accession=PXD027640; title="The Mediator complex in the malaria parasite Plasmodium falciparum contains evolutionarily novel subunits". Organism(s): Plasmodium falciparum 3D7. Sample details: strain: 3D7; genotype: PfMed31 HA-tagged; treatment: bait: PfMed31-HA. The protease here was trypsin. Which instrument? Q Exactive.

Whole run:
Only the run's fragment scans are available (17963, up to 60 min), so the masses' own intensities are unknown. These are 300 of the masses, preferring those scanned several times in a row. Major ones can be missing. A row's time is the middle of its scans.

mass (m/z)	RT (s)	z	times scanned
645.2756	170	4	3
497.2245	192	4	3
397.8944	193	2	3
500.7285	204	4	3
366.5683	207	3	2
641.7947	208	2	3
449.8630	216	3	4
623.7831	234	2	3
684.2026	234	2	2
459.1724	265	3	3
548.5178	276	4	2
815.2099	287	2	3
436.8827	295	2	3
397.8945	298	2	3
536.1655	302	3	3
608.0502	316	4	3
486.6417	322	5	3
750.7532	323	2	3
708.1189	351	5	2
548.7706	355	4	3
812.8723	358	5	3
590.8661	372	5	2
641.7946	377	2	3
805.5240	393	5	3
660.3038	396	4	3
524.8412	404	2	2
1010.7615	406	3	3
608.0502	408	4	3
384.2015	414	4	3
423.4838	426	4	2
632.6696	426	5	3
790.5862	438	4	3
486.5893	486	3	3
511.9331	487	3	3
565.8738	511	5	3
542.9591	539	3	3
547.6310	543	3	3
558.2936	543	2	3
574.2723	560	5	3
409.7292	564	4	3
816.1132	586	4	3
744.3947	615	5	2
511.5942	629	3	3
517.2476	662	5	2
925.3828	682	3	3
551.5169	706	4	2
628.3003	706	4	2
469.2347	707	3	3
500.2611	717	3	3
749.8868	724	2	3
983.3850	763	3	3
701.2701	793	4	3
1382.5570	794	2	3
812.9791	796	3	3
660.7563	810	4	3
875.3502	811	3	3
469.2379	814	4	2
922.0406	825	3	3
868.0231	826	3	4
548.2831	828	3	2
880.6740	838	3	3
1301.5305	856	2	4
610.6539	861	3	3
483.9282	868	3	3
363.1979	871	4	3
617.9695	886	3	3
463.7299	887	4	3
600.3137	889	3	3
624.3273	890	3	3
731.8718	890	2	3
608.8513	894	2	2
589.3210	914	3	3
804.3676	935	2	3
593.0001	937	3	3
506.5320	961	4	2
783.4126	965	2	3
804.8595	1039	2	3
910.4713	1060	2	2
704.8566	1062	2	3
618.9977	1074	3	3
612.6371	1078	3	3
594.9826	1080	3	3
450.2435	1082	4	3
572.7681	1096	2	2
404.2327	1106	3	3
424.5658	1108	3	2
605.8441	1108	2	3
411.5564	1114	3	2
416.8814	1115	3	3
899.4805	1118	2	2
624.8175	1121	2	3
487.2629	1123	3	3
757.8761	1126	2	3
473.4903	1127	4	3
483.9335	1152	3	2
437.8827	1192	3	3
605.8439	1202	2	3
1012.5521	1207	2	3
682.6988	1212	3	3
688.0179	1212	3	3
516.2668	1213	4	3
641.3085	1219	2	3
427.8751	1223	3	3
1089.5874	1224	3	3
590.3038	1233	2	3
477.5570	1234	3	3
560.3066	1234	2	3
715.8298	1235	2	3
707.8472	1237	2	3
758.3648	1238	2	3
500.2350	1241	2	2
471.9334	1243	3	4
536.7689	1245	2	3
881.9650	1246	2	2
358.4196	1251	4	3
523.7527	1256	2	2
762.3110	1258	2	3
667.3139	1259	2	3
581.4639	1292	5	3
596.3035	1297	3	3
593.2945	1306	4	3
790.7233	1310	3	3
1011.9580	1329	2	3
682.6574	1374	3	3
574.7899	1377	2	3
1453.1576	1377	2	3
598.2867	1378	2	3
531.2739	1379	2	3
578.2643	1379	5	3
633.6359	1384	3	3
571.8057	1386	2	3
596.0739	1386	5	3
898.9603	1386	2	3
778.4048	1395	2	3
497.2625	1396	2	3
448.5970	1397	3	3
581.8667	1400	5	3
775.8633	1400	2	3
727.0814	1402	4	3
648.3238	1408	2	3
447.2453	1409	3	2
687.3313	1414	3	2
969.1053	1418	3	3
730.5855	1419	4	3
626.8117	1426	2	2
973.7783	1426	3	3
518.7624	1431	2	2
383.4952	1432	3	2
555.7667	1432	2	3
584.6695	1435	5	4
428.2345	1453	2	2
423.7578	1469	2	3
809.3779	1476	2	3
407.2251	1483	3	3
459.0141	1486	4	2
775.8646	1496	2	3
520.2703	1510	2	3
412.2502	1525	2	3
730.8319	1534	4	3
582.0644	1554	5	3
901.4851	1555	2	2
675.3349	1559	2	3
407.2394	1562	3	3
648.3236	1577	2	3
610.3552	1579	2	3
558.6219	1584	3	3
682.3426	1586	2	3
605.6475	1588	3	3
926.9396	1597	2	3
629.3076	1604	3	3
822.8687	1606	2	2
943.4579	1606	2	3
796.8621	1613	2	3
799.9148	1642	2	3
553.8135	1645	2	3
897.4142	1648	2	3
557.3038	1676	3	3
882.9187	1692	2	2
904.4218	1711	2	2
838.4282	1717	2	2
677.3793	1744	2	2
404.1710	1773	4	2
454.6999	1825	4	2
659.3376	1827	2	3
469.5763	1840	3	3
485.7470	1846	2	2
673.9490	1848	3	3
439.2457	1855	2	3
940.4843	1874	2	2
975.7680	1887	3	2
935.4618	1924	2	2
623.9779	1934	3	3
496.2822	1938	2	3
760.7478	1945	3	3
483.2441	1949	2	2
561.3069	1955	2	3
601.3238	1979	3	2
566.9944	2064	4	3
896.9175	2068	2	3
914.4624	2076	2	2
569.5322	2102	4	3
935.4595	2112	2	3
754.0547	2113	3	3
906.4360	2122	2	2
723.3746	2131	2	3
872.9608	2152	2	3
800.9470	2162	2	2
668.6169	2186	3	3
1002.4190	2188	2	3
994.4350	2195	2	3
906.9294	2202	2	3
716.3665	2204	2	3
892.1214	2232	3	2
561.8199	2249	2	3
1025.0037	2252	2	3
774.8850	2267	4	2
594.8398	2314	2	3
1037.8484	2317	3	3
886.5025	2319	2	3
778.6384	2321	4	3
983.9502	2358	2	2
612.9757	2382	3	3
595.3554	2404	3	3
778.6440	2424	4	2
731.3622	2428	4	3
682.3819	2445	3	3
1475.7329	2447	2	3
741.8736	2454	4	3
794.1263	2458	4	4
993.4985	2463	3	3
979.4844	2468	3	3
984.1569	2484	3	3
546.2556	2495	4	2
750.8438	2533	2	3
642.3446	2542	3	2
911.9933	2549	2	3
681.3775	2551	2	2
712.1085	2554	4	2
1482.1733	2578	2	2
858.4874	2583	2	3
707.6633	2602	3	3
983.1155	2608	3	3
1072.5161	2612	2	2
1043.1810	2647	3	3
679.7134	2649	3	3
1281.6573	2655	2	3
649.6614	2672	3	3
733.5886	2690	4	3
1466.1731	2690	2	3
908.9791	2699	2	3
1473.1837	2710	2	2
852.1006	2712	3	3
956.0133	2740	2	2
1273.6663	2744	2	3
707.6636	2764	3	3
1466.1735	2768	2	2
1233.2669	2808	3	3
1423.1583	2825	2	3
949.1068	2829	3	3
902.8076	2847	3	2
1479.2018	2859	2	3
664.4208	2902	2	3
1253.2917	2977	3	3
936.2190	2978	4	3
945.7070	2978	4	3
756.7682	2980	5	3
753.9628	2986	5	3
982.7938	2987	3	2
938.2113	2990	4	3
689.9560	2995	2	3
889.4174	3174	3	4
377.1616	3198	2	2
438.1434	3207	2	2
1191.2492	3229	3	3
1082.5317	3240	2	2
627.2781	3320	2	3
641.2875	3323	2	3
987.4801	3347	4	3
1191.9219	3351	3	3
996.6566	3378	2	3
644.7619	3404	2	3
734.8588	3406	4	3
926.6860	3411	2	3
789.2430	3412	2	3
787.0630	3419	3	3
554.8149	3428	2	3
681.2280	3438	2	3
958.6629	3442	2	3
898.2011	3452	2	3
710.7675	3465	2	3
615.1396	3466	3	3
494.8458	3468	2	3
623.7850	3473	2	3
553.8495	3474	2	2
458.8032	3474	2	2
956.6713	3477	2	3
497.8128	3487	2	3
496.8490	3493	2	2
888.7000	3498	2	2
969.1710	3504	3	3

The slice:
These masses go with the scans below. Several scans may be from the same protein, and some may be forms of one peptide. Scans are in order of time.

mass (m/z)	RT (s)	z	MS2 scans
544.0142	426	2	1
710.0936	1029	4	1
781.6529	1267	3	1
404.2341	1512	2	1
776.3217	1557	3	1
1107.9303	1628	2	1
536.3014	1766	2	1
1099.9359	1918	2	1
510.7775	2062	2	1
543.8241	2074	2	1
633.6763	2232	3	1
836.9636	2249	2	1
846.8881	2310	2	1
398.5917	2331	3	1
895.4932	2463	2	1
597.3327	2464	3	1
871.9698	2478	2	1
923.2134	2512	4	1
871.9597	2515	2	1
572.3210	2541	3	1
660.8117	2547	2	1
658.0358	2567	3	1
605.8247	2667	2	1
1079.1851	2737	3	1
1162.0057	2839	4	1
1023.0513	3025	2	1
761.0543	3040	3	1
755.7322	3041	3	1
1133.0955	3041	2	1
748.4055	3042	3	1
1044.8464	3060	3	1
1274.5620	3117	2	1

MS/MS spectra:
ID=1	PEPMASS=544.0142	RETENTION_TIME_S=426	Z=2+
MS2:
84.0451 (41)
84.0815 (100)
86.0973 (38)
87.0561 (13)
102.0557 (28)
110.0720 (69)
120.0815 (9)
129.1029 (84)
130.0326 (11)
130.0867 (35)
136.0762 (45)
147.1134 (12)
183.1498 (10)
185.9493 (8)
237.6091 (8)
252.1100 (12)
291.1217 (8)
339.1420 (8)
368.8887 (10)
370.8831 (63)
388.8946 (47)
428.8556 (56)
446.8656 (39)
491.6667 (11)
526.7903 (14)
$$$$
Marked peaks: -
Matches: unknown

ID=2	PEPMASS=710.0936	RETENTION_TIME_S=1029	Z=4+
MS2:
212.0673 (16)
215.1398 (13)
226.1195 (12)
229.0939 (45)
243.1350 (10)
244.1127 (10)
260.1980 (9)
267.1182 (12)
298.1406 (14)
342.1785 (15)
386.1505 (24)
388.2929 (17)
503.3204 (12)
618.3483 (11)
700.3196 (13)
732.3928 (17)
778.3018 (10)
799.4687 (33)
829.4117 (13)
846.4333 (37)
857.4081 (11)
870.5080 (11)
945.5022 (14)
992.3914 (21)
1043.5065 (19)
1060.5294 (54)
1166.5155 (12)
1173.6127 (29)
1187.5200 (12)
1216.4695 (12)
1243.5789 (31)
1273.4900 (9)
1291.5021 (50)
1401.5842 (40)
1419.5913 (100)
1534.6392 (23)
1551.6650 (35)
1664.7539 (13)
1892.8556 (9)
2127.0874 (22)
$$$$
Marked peaks: 260.20: y2 +LK, 388.29: y3 +K, 503.32: y4 +D, 618.35: y5 +D, 732.39: y6 +N, 846.43: y7 +N, 945.50: y8 +V, 1060.53: y9 +D, 1173.61: y10 +I, 229.09: b2 +NN, 342.18: b3 +I, 1166.52: b10, 1551.67: b13 +PC(+71.04)N, 1664.75: b14 +I, 1892.86: b16 +ID, 829.41: y7-NH3, 1043.51: y9-NH3, 212.07: b2-NH3, 1534.64: b13-NH3, 386.15: internal PC(+71.04)N
Matches: {"NNIHDNKENSPC(+71.04)NIIDVNNDDKLK": "moderate, 70%"}

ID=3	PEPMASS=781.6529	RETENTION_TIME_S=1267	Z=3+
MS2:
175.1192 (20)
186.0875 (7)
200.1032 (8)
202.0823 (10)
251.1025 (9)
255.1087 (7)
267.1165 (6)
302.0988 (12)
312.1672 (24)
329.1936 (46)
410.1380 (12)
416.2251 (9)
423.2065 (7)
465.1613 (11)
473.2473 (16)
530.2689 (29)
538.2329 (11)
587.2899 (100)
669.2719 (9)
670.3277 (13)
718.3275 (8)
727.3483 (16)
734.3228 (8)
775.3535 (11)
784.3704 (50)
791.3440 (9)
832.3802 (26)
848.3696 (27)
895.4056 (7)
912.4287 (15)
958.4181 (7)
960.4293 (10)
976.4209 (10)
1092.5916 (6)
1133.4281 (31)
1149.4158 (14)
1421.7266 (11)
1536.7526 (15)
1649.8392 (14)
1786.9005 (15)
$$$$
Marked peaks: 175.12: y1 +R, 329.19: y3 +PG, 416.23: y4 +S, 473.25: y5 +G, 530.27: y6 +G, 587.29: y7 +G, 734.32: y8 +M(+15.99), 791.34: y9 +G, 848.37: y10 +G, 976.42: y11 +Q, 423.21: b3 +KMY, 538.23: b4 +D, 669.27: b5 +M, 1133.43: b9, 312.17: y3-NH3, 200.10: y4-NH3^2, 670.33: y8-CH4SO, 727.35: y9-CH4SO, 784.37: y10-CH4SO, 912.43: y11-CH4SO, 958.42: y11-H2O, 186.09: internal QG, 202.08: internal GGS, 302.10: internal GED, 410.14: internal MYD, 465.16: internal YGED
Matches: {"KMYDMYGEDYAQGGM(+15.99)GGGSPGR": "very high, 98%"}
Apparently also in the isolation window: VDSEKHIDFATTSPFGGARPGR [z=3] - 1421.73: y14, 1536.75: y15, 1649.84: y16, 1786.90: y17

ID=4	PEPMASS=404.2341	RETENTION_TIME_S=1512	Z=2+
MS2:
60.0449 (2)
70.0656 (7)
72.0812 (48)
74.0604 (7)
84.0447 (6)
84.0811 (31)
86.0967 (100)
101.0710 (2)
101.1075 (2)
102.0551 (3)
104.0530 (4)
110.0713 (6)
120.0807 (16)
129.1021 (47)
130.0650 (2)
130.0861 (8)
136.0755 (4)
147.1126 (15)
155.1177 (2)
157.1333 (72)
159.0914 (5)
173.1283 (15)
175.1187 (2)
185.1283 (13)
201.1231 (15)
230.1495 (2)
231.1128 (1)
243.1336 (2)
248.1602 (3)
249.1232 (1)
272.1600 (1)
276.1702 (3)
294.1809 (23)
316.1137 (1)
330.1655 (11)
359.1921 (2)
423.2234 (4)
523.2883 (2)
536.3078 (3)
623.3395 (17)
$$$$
Marked peaks: 147.11: y1 +K, 294.18: y2 +F, 423.22: y3 +E, 536.31: y4 +L, 623.34: y5 +S, 185.13: b2 +AL, 272.16: b3 +S, 129.10: y1-H2O, 130.09: y1-NH3, 276.17: y2-H2O, 157.13: a2, 173.13: internal LS-CO, 201.12: internal LS, 243.13: internal LE, 330.17: internal SLE, 60.04: immonium S, 84.04: immonium E-H2O, 84.08: immonium K-NH3, 86.10: immonium L/I, 101.11: immonium K, 102.06: immonium E, 120.08: immonium F
Matches: {"ALSLEFK": "very high, 99%"}

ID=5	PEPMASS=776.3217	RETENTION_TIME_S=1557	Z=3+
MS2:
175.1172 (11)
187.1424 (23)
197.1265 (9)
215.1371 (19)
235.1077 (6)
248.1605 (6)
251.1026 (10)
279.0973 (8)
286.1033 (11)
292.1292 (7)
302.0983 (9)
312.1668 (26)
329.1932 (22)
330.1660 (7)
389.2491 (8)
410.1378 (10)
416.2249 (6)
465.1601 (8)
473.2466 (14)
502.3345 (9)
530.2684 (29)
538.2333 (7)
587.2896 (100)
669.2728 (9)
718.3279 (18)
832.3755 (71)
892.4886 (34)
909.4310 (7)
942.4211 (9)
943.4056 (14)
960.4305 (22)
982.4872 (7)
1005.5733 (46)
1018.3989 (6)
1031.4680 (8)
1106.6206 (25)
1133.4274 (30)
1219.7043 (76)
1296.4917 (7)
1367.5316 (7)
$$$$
Compared with scan 3, the neutral mass is about 15.99 Da lighter. The peaks in common include scan 3's b5, b9, y1, y3, y4, y5, y6 and y7. Shifted by that mass: scan 3's y8 to 718.33, y10 to 832.38, y11 to 960.43.
Marked peaks: 175.12: y1 +R, 329.19: y3 +PG, 416.22: y4 +S, 473.25: y5 +G, 530.27: y6 +G, 587.29: y7 +G, 718.33: y8 +M, 832.38: y10 +GG, 960.43: y11 +Q, 1031.47: y12 +A, 538.23: b4, 669.27: b5 +M, 1018.40: b8 +YGE, 1133.43: b9 +D, 1296.49: b10 +Y, 1367.53: b11 +A, 312.17: y3-NH3, 942.42: y11-H2O, 943.41: y11-NH3, 235.11: internal YA, 251.10: internal YD-CO, 279.10: internal YD, 302.10: internal GED, 410.14: internal MYD, 465.16: internal YGED
Matches: {"KMYDMYGEDYAQGGMGGGSPGR": "very high, 99%"}

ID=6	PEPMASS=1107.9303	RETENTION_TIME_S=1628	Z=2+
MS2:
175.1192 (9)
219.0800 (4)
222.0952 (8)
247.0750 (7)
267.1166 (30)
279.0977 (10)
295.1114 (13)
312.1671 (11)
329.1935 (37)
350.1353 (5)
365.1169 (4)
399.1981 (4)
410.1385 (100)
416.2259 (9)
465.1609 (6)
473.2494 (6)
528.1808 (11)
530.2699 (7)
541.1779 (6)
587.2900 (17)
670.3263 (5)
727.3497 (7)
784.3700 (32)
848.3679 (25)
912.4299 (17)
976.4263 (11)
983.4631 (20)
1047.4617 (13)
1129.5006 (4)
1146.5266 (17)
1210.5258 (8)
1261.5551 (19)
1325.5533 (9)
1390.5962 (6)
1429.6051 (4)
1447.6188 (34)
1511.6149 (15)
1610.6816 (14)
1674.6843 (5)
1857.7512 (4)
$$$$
Against scan 3, this peptide measures about 128.09 Da lighter. Recurring here: that scan's y1, y3, y4, y5, y6, y7, y10 and y11. Moved by the same mass: that scan's b3 to 295.11 (b2 here), b4 to 410.14 (b3 here), b5 to 541.18 (b4 here).
Marked peaks: 175.12: y1 +R, 329.19: y3 +PG, 416.23: y4 +S, 473.25: y5 +G, 530.27: y6 +G, 587.29: y7 +G, 848.37: y10 +GGM(+15.99), 976.43: y11 +Q, 1047.46: y12 +A, 1210.53: y13 +Y, 1325.55: y14 +D, 1511.61: y16 +GE, 1674.68: y17 +Y, 295.11: b2 +MY, 410.14: b3 +D, 541.18: b4 +M, 312.17: y3-NH3, 399.20: y4-NH3, 670.33: y8-CH4SO, 727.35: y9-CH4SO, 784.37: y10-CH4SO, 912.43: y11-CH4SO, 983.46: y12-CH4SO, 1146.53: y13-CH4SO, 1261.56: y14-CH4SO, 1390.60: y15-CH4SO, 1447.62: y16-CH4SO, 1610.68: y17-CH4SO, 267.12: a2, 219.08: internal DM-CO, 247.08: internal DM, 279.10: internal YD, 350.14: internal YGE, 465.16: internal YGED
Matches: {"MYDMYGEDYAQGGM(+15.99)GGGSPGR": "very high, 99%"}

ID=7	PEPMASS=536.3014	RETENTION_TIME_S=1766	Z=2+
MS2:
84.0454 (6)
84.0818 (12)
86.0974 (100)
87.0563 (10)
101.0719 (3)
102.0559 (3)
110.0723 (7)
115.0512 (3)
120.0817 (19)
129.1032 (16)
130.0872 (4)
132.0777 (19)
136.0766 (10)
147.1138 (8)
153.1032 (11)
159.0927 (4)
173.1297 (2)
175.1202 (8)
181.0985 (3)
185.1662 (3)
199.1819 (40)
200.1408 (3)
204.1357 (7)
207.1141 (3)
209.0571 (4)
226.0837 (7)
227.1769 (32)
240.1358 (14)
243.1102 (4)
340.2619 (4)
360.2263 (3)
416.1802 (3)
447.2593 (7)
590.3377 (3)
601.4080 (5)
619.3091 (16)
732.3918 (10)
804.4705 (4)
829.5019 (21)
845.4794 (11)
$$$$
Marked peaks: 175.12: y1 +R, 601.41: y5, 829.50: y7 +PM, 243.11: b2 +NQ, 226.08: b2-NH3, 87.06: a1, 340.26: internal LLI, 84.05: immonium Q-NH3, 86.10: immonium L/I, 101.07: immonium Q
Matches: {"NQPMSLLIR": "high, 90%"}

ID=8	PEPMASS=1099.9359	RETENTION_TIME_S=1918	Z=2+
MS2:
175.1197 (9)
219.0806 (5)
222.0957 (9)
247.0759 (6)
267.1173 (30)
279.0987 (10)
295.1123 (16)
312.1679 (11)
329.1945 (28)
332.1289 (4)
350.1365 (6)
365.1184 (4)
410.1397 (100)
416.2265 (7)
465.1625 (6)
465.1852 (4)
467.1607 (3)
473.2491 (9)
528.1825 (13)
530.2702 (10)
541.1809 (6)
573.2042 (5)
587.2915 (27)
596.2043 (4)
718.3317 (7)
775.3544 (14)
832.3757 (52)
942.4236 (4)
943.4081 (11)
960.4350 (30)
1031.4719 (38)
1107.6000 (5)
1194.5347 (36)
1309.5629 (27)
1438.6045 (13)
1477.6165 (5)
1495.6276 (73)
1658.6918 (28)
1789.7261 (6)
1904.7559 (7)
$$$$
Against scan 6, the neutral mass is about 15.99 Da lighter. Shared peaks include that scan's b3, b4, y1, y3, y4, y5, y6 and y7. Shifted by that mass: scan 6's y10 to 832.38, y11 to 960.44, y12 to 1031.47, y13 to 1194.53, y14 to 1309.56.
Marked peaks: 175.12: y1 +R, 329.19: y3 +PG, 416.23: y4 +S, 473.25: y5 +G, 530.27: y6 +G, 587.29: y7 +G, 718.33: y8 +M, 775.35: y9 +G, 832.38: y10 +G, 960.44: y11 +Q, 1031.47: y12 +A, 1194.53: y13 +Y, 1309.56: y14 +D, 1438.60: y15 +E, 1495.63: y16 +G, 1658.69: y17 +Y, 1789.73: y18 +M, 1904.76: y19 +D, 295.11: b2 +MY, 410.14: b3 +D, 541.18: b4 +M, 312.17: y3-NH3, 942.42: y11-H2O, 943.41: y11-NH3, 1477.62: y16-H2O, 267.12: a2, 219.08: internal DM-CO, 247.08: internal DM, 279.10: internal YD, 350.14: internal YGE, 465.16: internal YGED, 467.16: internal DMYG, 573.20: internal YDMY
Matches: {"MYDMYGEDYAQGGMGGGSPGR": "very high, 99%"}

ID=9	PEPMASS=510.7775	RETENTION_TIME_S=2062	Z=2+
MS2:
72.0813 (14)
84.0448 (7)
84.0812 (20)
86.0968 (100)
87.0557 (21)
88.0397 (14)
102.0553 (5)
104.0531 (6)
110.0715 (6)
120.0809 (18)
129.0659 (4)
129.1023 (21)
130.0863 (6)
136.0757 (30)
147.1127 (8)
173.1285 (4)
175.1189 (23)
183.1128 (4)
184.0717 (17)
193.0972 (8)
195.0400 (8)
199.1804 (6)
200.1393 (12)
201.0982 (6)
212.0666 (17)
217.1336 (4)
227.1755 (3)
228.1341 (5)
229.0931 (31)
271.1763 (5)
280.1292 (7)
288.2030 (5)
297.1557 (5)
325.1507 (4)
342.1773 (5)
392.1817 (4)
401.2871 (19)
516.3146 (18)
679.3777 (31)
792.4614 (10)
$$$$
Marked peaks: 175.12: y1 +R, 288.20: y2 +L, 401.29: y3 +I, 516.31: y4 +D, 679.38: y5 +Y, 792.46: y6 +I, 229.09: b2 +NN, 342.18: b3 +I, 271.18: y2-NH3, 212.07: b2-NH3, 325.15: b3-NH3, 87.06: a1, 201.10: a2, 199.18: internal IL-CO, 200.14: internal NI-CO, 227.18: internal IL, 228.13: internal NI, 392.18: internal IYD, 86.10: immonium L/I, 88.04: immonium D, 136.08: immonium Y
Matches: {"NNIYDILR": "very high, 99%"}

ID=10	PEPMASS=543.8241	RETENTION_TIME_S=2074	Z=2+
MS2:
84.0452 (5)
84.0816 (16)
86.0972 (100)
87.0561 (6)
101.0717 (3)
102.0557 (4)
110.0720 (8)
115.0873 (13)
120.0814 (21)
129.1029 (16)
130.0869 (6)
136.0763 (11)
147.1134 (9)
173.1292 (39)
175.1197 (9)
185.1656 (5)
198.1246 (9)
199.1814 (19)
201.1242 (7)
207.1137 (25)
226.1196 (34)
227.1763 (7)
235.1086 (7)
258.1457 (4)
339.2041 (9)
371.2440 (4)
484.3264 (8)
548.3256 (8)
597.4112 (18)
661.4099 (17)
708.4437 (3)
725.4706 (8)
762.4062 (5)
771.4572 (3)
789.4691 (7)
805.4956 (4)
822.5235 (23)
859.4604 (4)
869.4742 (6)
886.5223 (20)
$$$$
Marked peaks: 175.12: y1 +R, 548.33: y4 +ILM(+15.99), 661.41: y5 +L, 789.47: y6 +Q, 886.52: y7 +P, 201.12: b2 +SL, 371.24: y3-CH4SO, 484.33: y4-CH4SO, 597.41: y5-CH4SO, 725.47: y6-CH4SO, 822.52: y7-CH4SO, 173.13: a2, 198.12: internal PQ-CO, 199.18: internal LI-CO, 226.12: internal PQ, 227.18: internal LI, 339.20: internal LPQ, 84.05: immonium Q-NH3, 86.10: immonium L/I, 101.07: immonium Q
Matches: {"SLPQLILM(+15.99)R": "high, 90%"}

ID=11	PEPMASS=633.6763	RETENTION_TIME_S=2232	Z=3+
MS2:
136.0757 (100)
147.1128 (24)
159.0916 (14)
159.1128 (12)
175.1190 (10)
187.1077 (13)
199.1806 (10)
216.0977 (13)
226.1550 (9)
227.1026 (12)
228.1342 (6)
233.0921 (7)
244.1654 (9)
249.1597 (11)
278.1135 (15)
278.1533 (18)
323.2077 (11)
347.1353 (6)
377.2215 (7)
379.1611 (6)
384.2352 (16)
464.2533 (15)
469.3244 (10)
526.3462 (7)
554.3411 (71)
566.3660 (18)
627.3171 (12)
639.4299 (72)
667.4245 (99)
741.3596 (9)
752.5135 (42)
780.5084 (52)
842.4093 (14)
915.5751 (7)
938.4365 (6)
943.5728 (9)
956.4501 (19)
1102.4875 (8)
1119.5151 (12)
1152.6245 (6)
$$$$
Marked peaks: 147.11: y1 +K, 278.15: y2 +M, 377.22: y3 +V, 464.25: y4 +S, 627.32: y5 +Y, 741.36: y6 +N, 842.41: y7 +T, 956.45: y8 +N, 1119.52: y9 +Y, 384.24: b3 +RIN, 554.34: b5 +IG, 667.42: b6 +I, 780.51: b7 +I, 943.57: b8 +Y, 938.44: y8-H2O, 1102.49: y9-NH3, 526.35: a5, 639.43: a6, 752.51: a7, 915.58: a8, 159.11: internal SV-CO, 187.11: internal SV, 216.10: internal NT, 228.13: internal IN, 278.11: internal YN, 379.16: internal YNT, 136.08: immonium Y
Matches: {"RINIGIIYNTNYSVMK": "very high, 99%"}

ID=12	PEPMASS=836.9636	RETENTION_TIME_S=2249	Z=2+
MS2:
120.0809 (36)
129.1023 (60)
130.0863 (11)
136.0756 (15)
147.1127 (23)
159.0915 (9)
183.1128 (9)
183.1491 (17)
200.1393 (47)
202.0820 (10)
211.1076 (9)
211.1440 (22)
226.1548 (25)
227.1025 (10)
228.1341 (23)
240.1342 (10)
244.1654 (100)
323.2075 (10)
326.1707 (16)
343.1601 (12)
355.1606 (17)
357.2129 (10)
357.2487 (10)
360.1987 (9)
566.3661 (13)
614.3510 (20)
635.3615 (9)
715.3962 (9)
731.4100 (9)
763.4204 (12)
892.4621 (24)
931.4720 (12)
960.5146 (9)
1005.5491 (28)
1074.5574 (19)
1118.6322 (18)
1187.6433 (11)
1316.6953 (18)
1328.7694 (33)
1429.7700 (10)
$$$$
Marked peaks: 147.11: y1 +K, 244.17: y2 +P, 357.25: y3 +I, 357.21: b3 +KLD, 731.41: b6 +NFL, 960.51: b8 +TQ, 1074.56: b9 +N, 1187.64: b10 +I, 1316.70: b11 +E, 1429.77: b12 +I, 129.10: y1-H2O, 130.09: y1-NH3, 226.15: y2-H2O, 343.16: internal LDN, 120.08: immonium F
Matches: {"KLDNFLTQNIEIPK": "very high, 99%"}

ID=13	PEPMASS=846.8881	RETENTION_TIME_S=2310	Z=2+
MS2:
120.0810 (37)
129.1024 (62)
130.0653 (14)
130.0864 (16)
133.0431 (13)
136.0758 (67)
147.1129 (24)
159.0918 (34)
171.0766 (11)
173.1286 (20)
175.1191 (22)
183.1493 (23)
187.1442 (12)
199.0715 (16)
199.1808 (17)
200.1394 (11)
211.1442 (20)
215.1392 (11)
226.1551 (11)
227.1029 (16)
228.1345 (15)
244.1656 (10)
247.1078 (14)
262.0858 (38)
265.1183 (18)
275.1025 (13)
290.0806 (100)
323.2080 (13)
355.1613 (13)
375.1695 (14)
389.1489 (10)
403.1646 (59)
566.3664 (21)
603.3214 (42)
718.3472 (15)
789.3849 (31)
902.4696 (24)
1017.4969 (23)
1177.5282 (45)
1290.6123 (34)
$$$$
Marked peaks: 175.12: y1 +R, 603.32: y6, 718.35: y7 +D, 789.38: y8 +A, 902.47: y9 +I, 1017.50: y10 +D, 1177.53: y11 +C(+57.02), 1290.61: y12 +L, 290.08: b2 +C(+57.02)E, 403.16: b3 +I, 133.04: a1, 262.09: a2, 375.17: a3, 200.14: internal NL-CO, 228.13: internal NL, 389.15: internal LC(+57.02)D
Matches: {"C(+57.02)EILC(+57.02)DIADSNLGGR": "very high, 99%"}

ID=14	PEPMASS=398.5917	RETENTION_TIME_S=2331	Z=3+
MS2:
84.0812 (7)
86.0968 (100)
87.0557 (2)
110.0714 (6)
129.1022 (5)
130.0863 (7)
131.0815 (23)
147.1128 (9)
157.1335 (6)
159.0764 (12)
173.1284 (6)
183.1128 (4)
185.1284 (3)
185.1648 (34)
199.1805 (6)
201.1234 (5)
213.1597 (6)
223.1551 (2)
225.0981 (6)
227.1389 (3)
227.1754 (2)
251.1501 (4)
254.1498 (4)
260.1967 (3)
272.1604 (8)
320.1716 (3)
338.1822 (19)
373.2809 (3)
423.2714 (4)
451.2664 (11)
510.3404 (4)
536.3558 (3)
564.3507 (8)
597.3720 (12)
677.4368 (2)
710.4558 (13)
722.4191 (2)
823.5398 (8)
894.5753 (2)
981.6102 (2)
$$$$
Marked peaks: 147.11: y1 +K, 260.20: y2 +I, 373.28: y3 +L, 510.34: y4 +H, 597.37: y5 +S, 710.46: y6 +L, 823.54: y7 +L, 894.58: y8 +A, 981.61: y9 +S, 213.16: b2 +VL, 129.10: y1-H2O, 130.09: y1-NH3, 185.16: a2, 131.08: internal SA-CO, 157.13: internal AL-CO, 159.08: internal SA, 173.13: internal LS-CO, 183.11: internal LS-H2O, 185.13: internal AL, 199.18: internal LL-CO, 201.12: internal LS, 223.16: internal HL-CO, 225.10: internal SH, 227.18: internal LL, 251.15: internal HL, 254.15: internal LSA-H2O, 272.16: internal LSA, 320.17: internal LSH-H2O, 338.18: internal LSH, 451.27: internal LLSH, 84.08: immonium K-NH3, 86.10: immonium L/I, 110.07: immonium H
Matches: {"VLSALLSHLIK": "very high, 99%"}

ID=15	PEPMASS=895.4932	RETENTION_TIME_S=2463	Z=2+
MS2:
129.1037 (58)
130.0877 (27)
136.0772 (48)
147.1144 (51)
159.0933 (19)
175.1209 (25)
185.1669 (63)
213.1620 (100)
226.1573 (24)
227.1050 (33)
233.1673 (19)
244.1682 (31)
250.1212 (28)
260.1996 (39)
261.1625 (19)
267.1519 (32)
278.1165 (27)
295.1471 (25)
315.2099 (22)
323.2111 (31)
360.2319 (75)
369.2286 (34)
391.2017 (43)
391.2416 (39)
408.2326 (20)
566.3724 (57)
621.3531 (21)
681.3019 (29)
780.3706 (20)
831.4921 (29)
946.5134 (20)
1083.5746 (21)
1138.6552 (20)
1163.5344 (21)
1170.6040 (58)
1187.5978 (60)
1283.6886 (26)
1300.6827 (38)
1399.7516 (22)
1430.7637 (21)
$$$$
Marked peaks: 147.11: y1 +K, 260.20: y2 +L, 391.24: y3 +M, 946.51: y8, 1083.57: y9 +H, 1170.60: y10 +S, 1283.69: y11 +I, 1430.76: y12 +F, 213.16: b2 +VL, 360.23: b3 +F, 1187.60: b10, 1300.68: b11 +I, 1399.75: b12 +V, 129.10: y1-H2O, 130.09: y1-NH3, 185.17: a2, 233.17: internal LF-CO, 261.16: internal LF, 267.15: internal FF-CO, 295.15: internal FF, 408.23: internal LFF
Matches: {"VLFFISHNDNIVMLK": "high, 90%"}

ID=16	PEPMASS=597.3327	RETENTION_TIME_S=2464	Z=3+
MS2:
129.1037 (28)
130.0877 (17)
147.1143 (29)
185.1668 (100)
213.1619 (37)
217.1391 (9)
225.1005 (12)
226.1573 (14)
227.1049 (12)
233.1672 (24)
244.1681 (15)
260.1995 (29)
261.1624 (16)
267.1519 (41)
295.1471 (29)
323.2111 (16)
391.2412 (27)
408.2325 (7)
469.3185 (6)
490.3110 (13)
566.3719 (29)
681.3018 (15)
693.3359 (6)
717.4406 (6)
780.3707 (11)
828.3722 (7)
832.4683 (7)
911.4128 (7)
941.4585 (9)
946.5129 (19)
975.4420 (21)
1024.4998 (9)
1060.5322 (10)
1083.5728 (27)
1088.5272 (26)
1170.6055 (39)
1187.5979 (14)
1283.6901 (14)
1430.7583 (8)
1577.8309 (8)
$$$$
Same neutral mass as scan 15, at another charge and at about the same time. Shared peaks include that scan's y1, y2, y3, y8, y9, y10, y11 and y12.
Marked peaks: 147.11: y1 +K, 260.20: y2 +L, 391.24: y3 +M, 490.31: y4 +V, 717.44: y6 +NI, 832.47: y7 +D, 946.51: y8 +N, 1083.57: y9 +H, 1170.61: y10 +S, 1283.69: y11 +I, 1430.76: y12 +F, 1577.83: y13 +F, 213.16: b2 +VL, 1187.60: b10, 129.10: y1-H2O, 130.09: y1-NH3, 185.17: a2, 225.10: internal SH, 233.17: internal LF-CO, 261.16: internal LF, 267.15: internal FF-CO, 295.15: internal FF, 408.23: internal LFF
Matches: {"VLFFISHNDNIVMLK": "high, 90%"}

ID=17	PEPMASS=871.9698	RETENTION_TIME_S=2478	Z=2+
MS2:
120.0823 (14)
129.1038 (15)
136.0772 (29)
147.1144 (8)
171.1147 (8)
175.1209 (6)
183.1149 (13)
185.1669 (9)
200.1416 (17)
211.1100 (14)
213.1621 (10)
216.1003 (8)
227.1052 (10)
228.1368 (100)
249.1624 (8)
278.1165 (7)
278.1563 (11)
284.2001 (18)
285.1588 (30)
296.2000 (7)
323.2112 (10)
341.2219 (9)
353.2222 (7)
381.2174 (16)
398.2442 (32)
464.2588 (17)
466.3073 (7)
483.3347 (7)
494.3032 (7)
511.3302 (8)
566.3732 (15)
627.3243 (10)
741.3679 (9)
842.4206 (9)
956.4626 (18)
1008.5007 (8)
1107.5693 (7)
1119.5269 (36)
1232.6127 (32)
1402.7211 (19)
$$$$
Compared with scan 11, this peptide measures about 156.08 Da lighter. The peaks in common include that scan's y1, y2, y4, y5, y6, y7, y8 and y9. Moved by the same mass: scan 11's b6 to 511.33 (b5 here).
Marked peaks: 147.11: y1 +K, 278.16: y2 +M, 464.26: y4 +SV, 627.32: y5 +Y, 741.37: y6 +N, 842.42: y7 +T, 956.46: y8 +N, 1119.53: y9 +Y, 1232.61: y10 +I, 1402.72: y12 +GI, 228.14: b2 +IN, 341.22: b3 +I, 398.24: b4 +G, 511.33: b5 +I, 129.10: y1-H2O, 211.11: b2-NH3, 323.21: b3-H2O, 381.22: b4-NH3, 494.30: b5-NH3, 200.14: a2, 483.33: a5, 171.11: internal IG, 216.10: internal NT, 278.12: internal YN, 284.20: internal IGI, 285.16: internal NIG, 136.08: immonium Y
Matches: {"INIGIIYNTNYSVMK": "high, 90%"}

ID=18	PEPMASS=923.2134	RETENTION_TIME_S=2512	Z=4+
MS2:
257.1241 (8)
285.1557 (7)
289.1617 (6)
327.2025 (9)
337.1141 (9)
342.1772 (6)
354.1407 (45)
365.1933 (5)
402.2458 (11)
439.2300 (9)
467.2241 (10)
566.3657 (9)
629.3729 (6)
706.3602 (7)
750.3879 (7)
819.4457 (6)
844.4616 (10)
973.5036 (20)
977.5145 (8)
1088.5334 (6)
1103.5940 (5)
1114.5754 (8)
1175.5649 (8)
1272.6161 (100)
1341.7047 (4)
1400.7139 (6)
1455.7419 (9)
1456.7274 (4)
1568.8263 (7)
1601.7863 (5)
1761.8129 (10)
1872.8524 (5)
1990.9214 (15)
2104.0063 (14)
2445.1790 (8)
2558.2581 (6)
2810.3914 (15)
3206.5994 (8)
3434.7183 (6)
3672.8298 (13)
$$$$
Marked peaks: 289.16: y2 +NR, 402.25: y3 +I, 629.37: y5 +NI, 844.46: y7 +SQ, 973.50: y8 +E, 1088.53: y9 +D, 1175.56: y10 +S, 1272.62: y11 +P, 1400.71: y12 +K, 1601.79: y14 +SN, 1761.81: y15 +C(+57.02), 1990.92: y17 +TQ, 2104.01: y18 +I, 2445.18: y21 +NNI, 2558.26: y22 +L, 3206.60: y28, 257.12: b2 +QQ, 1872.85: y16-NH3, 354.14: b3-NH3, 467.22: b4-NH3, 750.39: b7-H2O, 977.51: b9-H2O, 1114.58: b10-H2O, 1341.70: b12-H2O, 1455.74: b13-H2O, 1456.73: b13-NH3, 1568.83: b14-H2O, 285.16: internal NLG, 342.18: internal LNN, 365.19: internal INH
Matches: {"QQNLGNIINHLNNIITQC(+57.02)SNKPSDESQNIINR": "very high, 99%"}

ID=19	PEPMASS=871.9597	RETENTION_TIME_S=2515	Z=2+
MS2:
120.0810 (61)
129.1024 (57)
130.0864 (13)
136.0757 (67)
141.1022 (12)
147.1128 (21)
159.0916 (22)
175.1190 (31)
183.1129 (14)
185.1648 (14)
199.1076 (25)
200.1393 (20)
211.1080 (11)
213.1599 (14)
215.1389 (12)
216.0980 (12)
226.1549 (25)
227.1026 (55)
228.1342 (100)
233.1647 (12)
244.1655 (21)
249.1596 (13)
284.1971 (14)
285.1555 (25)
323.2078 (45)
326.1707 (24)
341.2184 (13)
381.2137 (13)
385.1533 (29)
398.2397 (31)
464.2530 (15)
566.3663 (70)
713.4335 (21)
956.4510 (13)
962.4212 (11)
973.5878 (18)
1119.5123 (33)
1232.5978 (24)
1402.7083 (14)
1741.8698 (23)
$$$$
Same precursor as scan 17. Recurring here: scan 17's b3, b4, y1, y4, y8, y9, y10 and y12.
Marked peaks: 147.11: y1 +K, 464.25: y4 +SVM, 956.45: y8, 1119.51: y9 +Y, 1232.60: y10 +I, 1402.71: y12 +GI, 228.13: b2 +IN, 341.22: b3 +I, 398.24: b4 +G, 129.10: y1-H2O, 130.09: y1-NH3, 211.11: b2-NH3, 323.21: b3-H2O, 381.21: b4-NH3, 200.14: a2, 216.10: internal NT, 284.20: internal IGI, 285.16: internal NIG, 136.08: immonium Y
Matches: {"INIGIIYNTNYSVMK": "very high, 99%"}

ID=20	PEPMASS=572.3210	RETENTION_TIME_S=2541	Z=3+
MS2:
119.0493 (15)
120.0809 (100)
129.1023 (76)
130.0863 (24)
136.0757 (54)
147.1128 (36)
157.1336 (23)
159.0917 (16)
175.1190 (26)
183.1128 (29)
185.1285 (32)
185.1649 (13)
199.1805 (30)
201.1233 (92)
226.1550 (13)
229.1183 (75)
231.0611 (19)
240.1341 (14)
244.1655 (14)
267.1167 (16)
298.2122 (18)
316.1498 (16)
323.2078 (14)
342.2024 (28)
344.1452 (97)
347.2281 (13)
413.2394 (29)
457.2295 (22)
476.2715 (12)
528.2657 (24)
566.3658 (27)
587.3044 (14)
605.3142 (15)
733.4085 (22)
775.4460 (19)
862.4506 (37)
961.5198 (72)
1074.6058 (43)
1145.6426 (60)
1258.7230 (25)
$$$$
Marked peaks: 147.11: y1 +K, 347.23: y3 +SI, 476.27: y4 +E, 605.31: y5 +E, 733.41: y6 +K, 862.45: y7 +E, 961.52: y8 +V, 1074.61: y9 +I, 1145.64: y10 +A, 1258.72: y11 +I, 229.12: b2 +ID, 344.15: b3 +D, 457.23: b4 +I, 129.10: y1-H2O, 130.09: y1-NH3, 587.30: y5-H2O, 201.12: a2, 316.15: a3, 157.13: internal IA-CO, 185.13: internal IA, 231.06: internal DD, 298.21: internal IIA, 342.20: internal DII, 413.24: internal DIIA
Matches: {"IDDIIAIVEKEESIK": "very high, 99%"}

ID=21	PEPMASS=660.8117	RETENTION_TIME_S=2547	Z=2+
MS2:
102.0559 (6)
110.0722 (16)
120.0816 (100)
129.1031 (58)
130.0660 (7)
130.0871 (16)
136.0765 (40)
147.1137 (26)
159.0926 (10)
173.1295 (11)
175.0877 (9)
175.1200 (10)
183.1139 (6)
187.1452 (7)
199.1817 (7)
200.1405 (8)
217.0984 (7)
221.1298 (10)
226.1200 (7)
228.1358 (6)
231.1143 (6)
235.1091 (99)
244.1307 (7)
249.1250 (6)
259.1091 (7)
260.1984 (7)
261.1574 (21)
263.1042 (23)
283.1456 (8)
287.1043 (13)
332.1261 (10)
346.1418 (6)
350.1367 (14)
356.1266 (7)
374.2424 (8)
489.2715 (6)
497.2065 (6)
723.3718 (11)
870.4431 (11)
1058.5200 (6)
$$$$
Marked peaks: 147.11: y1 +K, 261.16: y2 +N, 374.24: y3 +I, 489.27: y4 +D, 723.37: y6 +SF, 870.44: y7 +F, 1058.52: y9 +ST, 263.10: b2 +DF, 350.14: b3 +S, 129.10: y1-H2O, 130.09: y1-NH3, 244.13: y2-NH3, 332.13: b3-H2O, 235.11: a2, 200.14: internal IN-CO, 221.13: internal TF-CO, 228.14: internal IN, 231.11: internal TF-H2O, 249.13: internal TF, 497.21: internal FSFD, 120.08: immonium F
Matches: {"DFSTFSFDINK": "very high, 99%"}

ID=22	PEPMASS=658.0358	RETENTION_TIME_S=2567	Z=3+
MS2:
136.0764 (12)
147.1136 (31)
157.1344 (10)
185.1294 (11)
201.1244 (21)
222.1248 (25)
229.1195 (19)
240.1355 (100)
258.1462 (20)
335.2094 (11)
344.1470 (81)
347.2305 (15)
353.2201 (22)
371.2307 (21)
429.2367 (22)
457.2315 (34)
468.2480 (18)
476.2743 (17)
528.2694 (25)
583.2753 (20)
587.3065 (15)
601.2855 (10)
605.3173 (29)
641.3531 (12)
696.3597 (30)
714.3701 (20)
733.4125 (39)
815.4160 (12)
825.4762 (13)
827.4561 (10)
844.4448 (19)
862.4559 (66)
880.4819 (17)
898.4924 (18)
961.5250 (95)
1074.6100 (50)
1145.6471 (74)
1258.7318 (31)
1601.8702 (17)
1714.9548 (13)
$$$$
Against scan 20, this peptide measures about 257.14 Da heavier. Shared peaks include scan 20's y4, y5, y6, y7, y8, y9, y10 and y11. Shifted by that mass: that scan's b3 to 601.29 (b5 here), b4 to 714.37 (b6 here).
Marked peaks: 147.11: y1 +K, 347.23: y3 +SI, 476.27: y4 +E, 605.32: y5 +E, 733.41: y6 +K, 862.46: y7 +E, 961.53: y8 +V, 1074.61: y9 +I, 1145.65: y10 +A, 1258.73: y11 +I, 1601.87: y14 +DDI, 1714.95: y15 +I, 258.15: b2 +EK, 371.23: b3 +I, 601.29: b5 +DD, 714.37: b6 +I, 827.46: b7 +I, 898.49: b8 +A, 587.31: y5-H2O, 844.44: y7-H2O, 240.14: b2-H2O, 353.22: b3-H2O, 468.25: b4-H2O, 583.28: b5-H2O, 696.36: b6-H2O, 880.48: b8-H2O, 157.13: internal IA-CO, 185.13: internal IA, 201.12: internal SI, 229.12: internal ID, 344.15: internal IDD, 457.23: internal IDDI
Matches: {"EKIDDIIAIVEKEESIK": "very high, 99%"}

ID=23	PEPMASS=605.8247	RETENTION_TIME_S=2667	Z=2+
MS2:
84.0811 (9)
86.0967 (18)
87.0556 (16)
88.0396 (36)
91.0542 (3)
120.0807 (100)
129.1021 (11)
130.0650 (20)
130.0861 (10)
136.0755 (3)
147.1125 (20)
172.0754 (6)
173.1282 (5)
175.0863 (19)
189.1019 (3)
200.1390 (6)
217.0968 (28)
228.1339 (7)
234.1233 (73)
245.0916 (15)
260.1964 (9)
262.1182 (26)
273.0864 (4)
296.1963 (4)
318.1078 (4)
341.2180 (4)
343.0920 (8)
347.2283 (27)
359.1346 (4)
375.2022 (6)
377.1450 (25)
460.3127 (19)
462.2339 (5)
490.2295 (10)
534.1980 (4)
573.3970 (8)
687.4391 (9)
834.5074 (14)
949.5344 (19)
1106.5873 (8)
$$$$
Marked peaks: 147.11: y1 +K, 260.20: y2 +L, 347.23: y3 +S, 460.31: y4 +L, 573.40: y5 +I, 687.44: y6 +N, 834.51: y7 +F, 949.53: y8 +D, 262.12: b2 +NF, 377.15: b3 +D, 129.10: y1-H2O, 130.09: y1-NH3, 245.09: b2-NH3, 359.13: b3-H2O, 87.06: a1, 234.12: a2, 200.14: internal NI-CO, 228.13: internal NI, 341.22: internal NIL, 375.20: internal FNI, 490.23: internal DFNI, 84.08: immonium K-NH3, 86.10: immonium L/I, 88.04: immonium D, 120.08: immonium F
Matches: {"NFDFNILSLK": "very high, 99%"}

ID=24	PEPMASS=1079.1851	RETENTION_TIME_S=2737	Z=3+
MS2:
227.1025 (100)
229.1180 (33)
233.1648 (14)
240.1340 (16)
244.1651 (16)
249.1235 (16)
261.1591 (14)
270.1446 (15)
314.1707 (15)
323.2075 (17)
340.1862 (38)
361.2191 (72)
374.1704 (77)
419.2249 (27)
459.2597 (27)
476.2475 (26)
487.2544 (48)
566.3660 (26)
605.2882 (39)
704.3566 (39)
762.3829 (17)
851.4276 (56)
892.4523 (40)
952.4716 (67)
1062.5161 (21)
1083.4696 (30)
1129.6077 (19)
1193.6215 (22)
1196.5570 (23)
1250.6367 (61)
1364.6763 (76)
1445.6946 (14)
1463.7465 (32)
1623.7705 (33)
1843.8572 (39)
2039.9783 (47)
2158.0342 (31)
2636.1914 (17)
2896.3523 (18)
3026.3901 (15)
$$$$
Marked peaks: 361.22: y3 +SVR, 476.25: y4 +D, 605.29: y5 +E, 704.36: y6 +V, 851.43: y7 +F, 952.47: y8 +T, 1193.62: y10 +IQ, 1250.64: y11 +G, 1364.68: y12 +N, 1463.75: y13 +V, 1623.77: y14 +C(+57.02), 1843.86: y16 +GY, 2039.98: y18 +PV, 2636.19: y23, 2896.35: y25 +FL, 340.19: b3 +IPE, 487.25: b4 +F, 1196.56: b10, 1062.52: y9-H2O, 459.26: a4, 227.10: internal PE, 229.12: internal VE, 233.16: internal FL-CO, 249.12: internal TF, 261.16: internal FL, 374.17: internal PEF
Matches: {"IPEFLTDENHPVGYC(+57.02)VNGIQTFVEDSVR": "very high, 99%"}

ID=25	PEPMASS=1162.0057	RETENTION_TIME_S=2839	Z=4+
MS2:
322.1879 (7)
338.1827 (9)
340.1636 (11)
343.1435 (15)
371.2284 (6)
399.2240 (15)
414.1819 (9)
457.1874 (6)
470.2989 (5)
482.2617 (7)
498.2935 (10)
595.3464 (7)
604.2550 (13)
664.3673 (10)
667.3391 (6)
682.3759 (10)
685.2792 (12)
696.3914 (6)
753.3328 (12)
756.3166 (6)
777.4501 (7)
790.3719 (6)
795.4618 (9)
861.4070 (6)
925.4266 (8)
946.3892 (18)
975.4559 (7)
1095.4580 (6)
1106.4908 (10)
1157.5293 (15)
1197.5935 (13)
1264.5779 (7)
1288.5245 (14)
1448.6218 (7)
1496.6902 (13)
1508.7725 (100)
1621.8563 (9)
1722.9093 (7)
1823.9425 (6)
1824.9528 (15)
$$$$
Marked peaks: -
Matches: no confident match
Several fragments fit a peptide of similar m/z: LGEVVTTIPTIGFNVETVEFR [z=2] - 322.19: y2, 399.22: b4, 498.29: b5, 1197.59: y10, 1508.77: y13, 1621.86: y14, 1722.91: y15, 1823.94: y16

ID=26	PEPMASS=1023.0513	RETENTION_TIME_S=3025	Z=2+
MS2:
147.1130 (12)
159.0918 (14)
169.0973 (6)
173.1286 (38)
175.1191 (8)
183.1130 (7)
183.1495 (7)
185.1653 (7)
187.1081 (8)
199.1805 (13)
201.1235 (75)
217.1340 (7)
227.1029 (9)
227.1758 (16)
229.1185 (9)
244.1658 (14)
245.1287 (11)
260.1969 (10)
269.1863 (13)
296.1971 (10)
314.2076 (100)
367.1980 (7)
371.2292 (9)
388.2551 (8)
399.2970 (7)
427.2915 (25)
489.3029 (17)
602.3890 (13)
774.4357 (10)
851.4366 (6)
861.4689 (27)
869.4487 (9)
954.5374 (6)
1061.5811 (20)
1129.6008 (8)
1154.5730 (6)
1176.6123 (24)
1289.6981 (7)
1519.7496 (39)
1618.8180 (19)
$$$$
Marked peaks: 147.11: y1 +K, 260.20: y2 +L, 388.26: y3 +Q, 489.30: y4 +T, 602.39: y5 +L, 774.44: y7 +GD, 861.47: y8 +S, 1061.58: y10 +SL, 1176.61: y11 +D, 1289.70: y12 +I, 1519.75: y14 +DD, 1618.82: y15 +V, 201.12: b2 +SL, 314.21: b3 +L, 427.29: b4 +L, 371.23: y3-NH3, 183.11: b2-H2O, 296.20: b3-H2O, 173.13: a2, 399.30: a4, 199.18: internal LL-CO, 227.18: internal LL, 229.12: internal DI
Matches: {"SLLLVDDIDSLSGDLTQLK": "very high, 99%"}

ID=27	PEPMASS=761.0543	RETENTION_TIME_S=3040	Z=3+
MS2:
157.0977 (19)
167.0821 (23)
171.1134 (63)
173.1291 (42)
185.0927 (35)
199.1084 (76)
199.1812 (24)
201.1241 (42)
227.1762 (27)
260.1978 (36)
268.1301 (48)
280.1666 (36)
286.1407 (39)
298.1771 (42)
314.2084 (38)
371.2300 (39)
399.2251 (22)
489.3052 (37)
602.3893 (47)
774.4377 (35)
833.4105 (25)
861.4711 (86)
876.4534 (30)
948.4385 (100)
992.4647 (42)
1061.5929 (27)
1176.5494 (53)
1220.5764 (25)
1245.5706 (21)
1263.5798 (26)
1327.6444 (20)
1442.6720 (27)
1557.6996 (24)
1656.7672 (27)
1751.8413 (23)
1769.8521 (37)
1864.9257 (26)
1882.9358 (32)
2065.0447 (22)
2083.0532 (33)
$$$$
Compared with scan 26, this peptide measures about 236.05 Da heavier. The peaks in common include scan 26's y2, y4, y5, y7, y8 and y10.
Marked peaks: 260.20: y2 +LK, 489.31: y4 +TQ, 602.39: y5 +L, 774.44: y7 +GD, 861.47: y8 +S, 1061.59: y10 +SL, 1442.67: y13 +D(+37.95)ID, 1557.70: y14 +D, 1656.77: y15 +V, 1769.85: y16 +L, 1882.94: y17 +L, 2083.05: y19 +SL, 199.11: b2 +TP, 286.14: b3 +S, 399.23: b4 +L, 992.46: b9, 1220.58: b11 +ID, 371.23: y3-NH3, 1751.84: y16-H2O, 1864.93: y17-H2O, 2065.04: y19-H2O, 268.13: b3-H2O, 171.11: a2, 157.10: internal PS-CO, 167.08: internal PS-H2O, 173.13: internal SL-CO, 185.09: internal PS, 199.18: internal LL-CO, 201.12: internal SL, 227.18: internal LL, 280.17: internal PSL-H2O, 298.18: internal PSL, 314.21: internal SLL
Matches: {"TPSLLLVDDIDSLSGDLTQLK with a calcium ion in place of two protons (+37.947 Da); the site is not settled": "high, 90%"}

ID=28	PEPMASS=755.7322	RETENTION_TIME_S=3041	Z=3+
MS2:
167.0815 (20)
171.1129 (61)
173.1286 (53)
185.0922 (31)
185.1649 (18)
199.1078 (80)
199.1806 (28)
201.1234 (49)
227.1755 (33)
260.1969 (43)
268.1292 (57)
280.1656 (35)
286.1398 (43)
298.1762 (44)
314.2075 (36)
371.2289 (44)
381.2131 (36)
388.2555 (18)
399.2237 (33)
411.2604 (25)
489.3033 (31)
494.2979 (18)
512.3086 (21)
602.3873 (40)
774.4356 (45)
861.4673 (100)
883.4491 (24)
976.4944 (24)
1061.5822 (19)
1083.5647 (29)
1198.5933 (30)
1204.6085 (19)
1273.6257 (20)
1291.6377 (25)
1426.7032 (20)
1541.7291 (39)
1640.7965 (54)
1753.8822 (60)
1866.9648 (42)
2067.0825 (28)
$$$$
Compared with scan 27, the neutral mass is about 15.97 Da lighter. The peaks in common include scan 27's b3, b4, y2, y4, y5, y7, y8 and y10. Shifted by that mass: scan 27's b11 to 1204.61, y13 to 1426.70, y14 to 1541.73, y15 to 1640.80, y16 to 1753.88.
Marked peaks: 260.20: y2 +LK, 388.26: y3 +Q, 489.30: y4 +T, 602.39: y5 +L, 774.44: y7 +GD, 861.47: y8 +S, 1061.58: y10 +SL, 1198.59: y11 +D(+21.98), 1426.70: y13 +DI, 1541.73: y14 +D, 1640.80: y15 +V, 1753.88: y16 +L, 1866.96: y17 +L, 2067.08: y19 +SL, 199.11: b2 +TP, 286.14: b3 +S, 399.22: b4 +L, 512.31: b5 +L, 1204.61: b11, 1291.64: b12 +S, 371.23: y3-NH3, 268.13: b3-H2O, 381.21: b4-H2O, 494.30: b5-H2O, 1273.63: b12-H2O, 171.11: a2, 167.08: internal PS-H2O, 173.13: internal SL-CO, 185.09: internal PS, 199.18: internal LL-CO, 201.12: internal SL, 227.18: internal LL, 280.17: internal PSL-H2O, 298.18: internal PSL, 314.21: internal SLL, 411.26: internal PSLL
Matches: {"TPSLLLVDDIDSLSGDLTQLK + a sodium ion in place of a proton (+21.982 Da) (site open)": "high, 90%"}

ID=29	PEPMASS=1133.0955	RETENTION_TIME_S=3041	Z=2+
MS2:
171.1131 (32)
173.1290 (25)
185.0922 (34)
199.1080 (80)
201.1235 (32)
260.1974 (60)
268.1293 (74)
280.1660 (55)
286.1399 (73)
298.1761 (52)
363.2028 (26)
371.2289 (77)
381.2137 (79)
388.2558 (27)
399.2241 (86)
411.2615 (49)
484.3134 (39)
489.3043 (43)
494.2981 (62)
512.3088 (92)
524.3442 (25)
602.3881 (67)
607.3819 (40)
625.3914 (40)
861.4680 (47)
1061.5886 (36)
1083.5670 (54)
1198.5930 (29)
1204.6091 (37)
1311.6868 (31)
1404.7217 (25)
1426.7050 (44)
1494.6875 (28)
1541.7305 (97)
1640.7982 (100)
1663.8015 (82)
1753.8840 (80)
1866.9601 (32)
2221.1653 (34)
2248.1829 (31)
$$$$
Marked peaks: -
Matches: no peptide assigned

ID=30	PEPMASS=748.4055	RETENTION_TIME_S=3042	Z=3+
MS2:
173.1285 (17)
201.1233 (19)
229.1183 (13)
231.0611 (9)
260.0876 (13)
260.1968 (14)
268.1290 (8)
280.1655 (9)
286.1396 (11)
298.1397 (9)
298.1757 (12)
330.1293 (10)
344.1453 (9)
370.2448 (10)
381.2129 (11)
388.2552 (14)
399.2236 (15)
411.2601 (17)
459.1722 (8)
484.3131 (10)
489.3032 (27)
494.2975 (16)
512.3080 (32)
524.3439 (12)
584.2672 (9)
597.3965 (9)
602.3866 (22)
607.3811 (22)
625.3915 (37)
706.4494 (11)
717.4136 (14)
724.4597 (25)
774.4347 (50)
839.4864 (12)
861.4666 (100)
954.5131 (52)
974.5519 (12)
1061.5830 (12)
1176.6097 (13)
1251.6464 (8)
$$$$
Against scan 28, this peptide measures about 21.98 Da lighter. The peaks in common include scan 28's b5, y2, y3, y4, y5, y7, y8 and y10. Shifted by that mass: that scan's y11 to 1176.61.
Marked peaks: 260.20: y2 +LK, 388.26: y3 +Q, 489.30: y4 +T, 602.39: y5 +L, 717.41: y6 +D, 774.43: y7 +G, 861.47: y8 +S, 974.55: y9 +L, 1061.58: y10 +S, 1176.61: y11 +D, 286.14: b3 +TPS, 399.22: b4 +L, 512.31: b5 +L, 625.39: b6 +L, 724.46: b7 +V, 839.49: b8 +D, 954.51: b9 +D, 370.24: y3-H2O, 268.13: b3-H2O, 381.21: b4-H2O, 494.30: b5-H2O, 607.38: b6-H2O, 706.45: b7-H2O, 1251.65: b12-H2O, 484.31: a5, 597.40: a6, 173.13: internal SL-CO, 201.12: internal SL, 229.12: internal DI, 231.06: internal DD, 260.09: internal SGD, 280.17: internal PSL-H2O, 298.18: internal PSL, 330.13: internal VDD, 344.15: internal DDI, 411.26: internal PSLL, 459.17: internal DDID, 524.34: internal PSLLL
Matches: {"TPSLLLVDDIDSLSGDLTQLK": "very high, 99%"}

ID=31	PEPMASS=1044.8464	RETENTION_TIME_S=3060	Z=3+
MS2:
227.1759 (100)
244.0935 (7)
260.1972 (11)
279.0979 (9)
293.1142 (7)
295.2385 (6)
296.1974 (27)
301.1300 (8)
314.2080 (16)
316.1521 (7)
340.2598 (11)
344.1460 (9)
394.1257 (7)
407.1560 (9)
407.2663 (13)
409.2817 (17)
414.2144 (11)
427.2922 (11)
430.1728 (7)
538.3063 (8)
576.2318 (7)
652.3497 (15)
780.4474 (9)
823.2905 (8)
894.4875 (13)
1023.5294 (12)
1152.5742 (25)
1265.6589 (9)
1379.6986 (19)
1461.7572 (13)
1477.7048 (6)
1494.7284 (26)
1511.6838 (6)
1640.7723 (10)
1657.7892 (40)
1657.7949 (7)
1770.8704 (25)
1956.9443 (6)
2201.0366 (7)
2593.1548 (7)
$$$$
Marked peaks: 260.20: y2 +IK, 407.27: y3 +F, 538.31: y4 +M, 652.35: y5 +N, 780.45: y6 +K, 894.49: y7 +N, 1023.53: y8 +E, 1152.57: y9 +E, 1265.66: y10 +I, 1379.70: y11 +N, 1494.73: y12 +D, 1657.79: y13 +Y, 1770.87: y14 +L, 1956.94: y15 +W, 2593.15: y20, 227.18: b2 +IL, 340.26: b3 +L, 427.29: b4 +S, 1477.70: y12-NH3, 1640.77: y13-NH3, 409.28: b4-H2O, 244.09: internal EN, 279.10: internal DY, 293.11: internal YE, 296.20: internal LLS-H2O, 301.13: internal NW, 314.21: internal LLS, 316.15: internal SLD, 344.15: internal LDD, 394.13: internal DDY, 407.16: internal YEN, 414.21: internal NWL, 430.17: internal ENW
Matches: {"ILLSLDDYENWLYDNIEENKNMFIK": "very high, 99%"}

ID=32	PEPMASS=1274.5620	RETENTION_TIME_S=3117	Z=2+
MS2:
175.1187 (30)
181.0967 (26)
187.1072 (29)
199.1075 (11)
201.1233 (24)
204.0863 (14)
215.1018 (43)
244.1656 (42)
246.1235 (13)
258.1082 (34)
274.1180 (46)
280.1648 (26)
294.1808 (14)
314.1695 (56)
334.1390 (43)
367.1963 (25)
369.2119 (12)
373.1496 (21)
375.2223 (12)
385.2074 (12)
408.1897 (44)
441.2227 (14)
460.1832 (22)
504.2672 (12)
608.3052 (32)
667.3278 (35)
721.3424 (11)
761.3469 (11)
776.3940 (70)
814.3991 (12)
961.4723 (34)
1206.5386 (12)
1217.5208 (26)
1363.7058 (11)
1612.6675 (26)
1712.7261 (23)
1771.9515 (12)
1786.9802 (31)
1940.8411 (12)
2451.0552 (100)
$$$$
Marked peaks: 375.22: y3 +VEK, 504.27: y4 +E, 667.33: y5 +Y, 814.40: y6 +F, 961.47: y7 +F, 1612.67: y12, 334.14: b3-H2O
Matches: {"YTSWADIVDEYDEFFYEVEK": "high, 90%"}

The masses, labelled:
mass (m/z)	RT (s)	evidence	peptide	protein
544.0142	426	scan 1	no label	-
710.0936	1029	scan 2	NNIHDNKENSPC(+71.04)NIIDVNNDDKLK (uncertain)	Uncharacterized protein (Q8IJE1), if the peptide is right
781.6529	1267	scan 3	KMYDMYGEDYAQGGM(+15.99)GGGSPGR	DnaJ homolog subfamily C member 16 (Q8IIR6)
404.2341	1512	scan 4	ALSLEFK	DnaJ homolog subfamily C member 16 (Q8IIR6)
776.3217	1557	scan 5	KMYDMYGEDYAQGGMGGGSPGR	DnaJ homolog subfamily C member 16 (Q8IIR6)
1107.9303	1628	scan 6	MYDMYGEDYAQGGM(+15.99)GGGSPGR	DnaJ homolog subfamily C member 16 (Q8IIR6)
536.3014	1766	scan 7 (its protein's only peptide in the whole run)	NQPMSLLIR	Serine/arginine-rich splicing factor 12 (Q8I468) (rests on one peptide)
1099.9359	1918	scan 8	MYDMYGEDYAQGGMGGGSPGR	DnaJ homolog subfamily C member 16 (Q8IIR6)
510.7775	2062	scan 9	NNIYDILR	Uncharacterized protein (Q8IJE1)
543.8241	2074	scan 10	SLPQLILM(+15.99)R	DnaJ homolog subfamily C member 16 (Q8IIR6)
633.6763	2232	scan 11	RINIGIIYNTNYSVMK	DnaJ homolog subfamily C member 16 (Q8IIR6)
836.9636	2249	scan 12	KLDNFLTQNIEIPK	DnaJ homolog subfamily C member 16 (Q8IIR6)
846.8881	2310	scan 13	C(+57.02)EILC(+57.02)DIADSNLGGR	Heat shock protein 110 (Q8IC01)
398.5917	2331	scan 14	VLSALLSHLIK	Heat shock protein 110 (Q8IC01)
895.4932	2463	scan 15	VLFFISHNDNIVMLK	DnaJ homolog subfamily C member 16 (Q8IIR6)
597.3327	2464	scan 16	VLFFISHNDNIVMLK	DnaJ homolog subfamily C member 16 (Q8IIR6)
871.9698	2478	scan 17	INIGIIYNTNYSVMK	DnaJ homolog subfamily C member 16 (Q8IIR6)
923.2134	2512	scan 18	QQNLGNIINHLNNIITQC(+57.02)SNKPSDESQNIINR	Heat shock protein 110 (Q8IC01)
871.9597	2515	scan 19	INIGIIYNTNYSVMK	DnaJ homolog subfamily C member 16 (Q8IIR6)
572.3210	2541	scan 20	IDDIIAIVEKEESIK	Uncharacterized protein (Q8IJE1)
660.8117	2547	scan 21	DFSTFSFDINK	Uncharacterized protein (Q8IJE1)
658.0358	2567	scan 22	EKIDDIIAIVEKEESIK	Uncharacterized protein (Q8IJE1)
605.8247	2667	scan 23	NFDFNILSLK	DnaJ homolog subfamily C member 16 (Q8IIR6)
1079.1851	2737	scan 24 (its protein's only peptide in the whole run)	IPEFLTDENHPVGYC(+57.02)VNGIQTFVEDSVR	Secretory complex protein 61 gamma subunit (O96183) (rests on one peptide)
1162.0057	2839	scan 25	no label	-
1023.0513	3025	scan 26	SLLLVDDIDSLSGDLTQLK	DnaJ homolog subfamily C member 16 (Q8IIR6)
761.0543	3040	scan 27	TPSLLLVDDIDSLSGDLTQLK and a calcium ion in place of two protons (+37.947 Da), position not fixed by the fragments	DnaJ homolog subfamily C member 16 (Q8IIR6)
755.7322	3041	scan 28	TPSLLLVDDIDSLSGDLTQLK with a sodium ion in place of a proton (+21.982 Da) (unlocalised)	DnaJ homolog subfamily C member 16 (Q8IIR6)
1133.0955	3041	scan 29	no label	-
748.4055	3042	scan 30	TPSLLLVDDIDSLSGDLTQLK	DnaJ homolog subfamily C member 16 (Q8IIR6)
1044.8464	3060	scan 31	ILLSLDDYENWLYDNIEENKNMFIK	Heat shock protein 110 (Q8IC01)
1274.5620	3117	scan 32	YTSWADIVDEYDEFFYEVEK	Uncharacterized protein (Q8IJE1)

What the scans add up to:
- Scans 3, 4, 5, 6, 8, 10, 11, 12, 15, 16, 17, 19, 23, 26, 27, 28 and 30: 11 peptides of DnaJ homolog subfamily C member 16 (PF3D7_1108700, Q8IIR6). These scans cover residues 91-112, 245-253, 290-325, 327-342 and 351-381 of its 540 residues.
- Scans 9, 20, 21, 22 and 32: 5 peptides of Uncharacterized protein (PF3D7_1026000, Q8IJE1). These scans cover residues 5-12, 37-67 and 325-341 of its 363 residues. Scan 2 may belong here too.
- Scans 13, 14, 18 and 31: 4 peptides of Heat shock protein 110 (PF3D7_0708800, Q8IC01). These scans cover residues 117-127, 219-233, 680-704 and 727-758 of its 873 residues.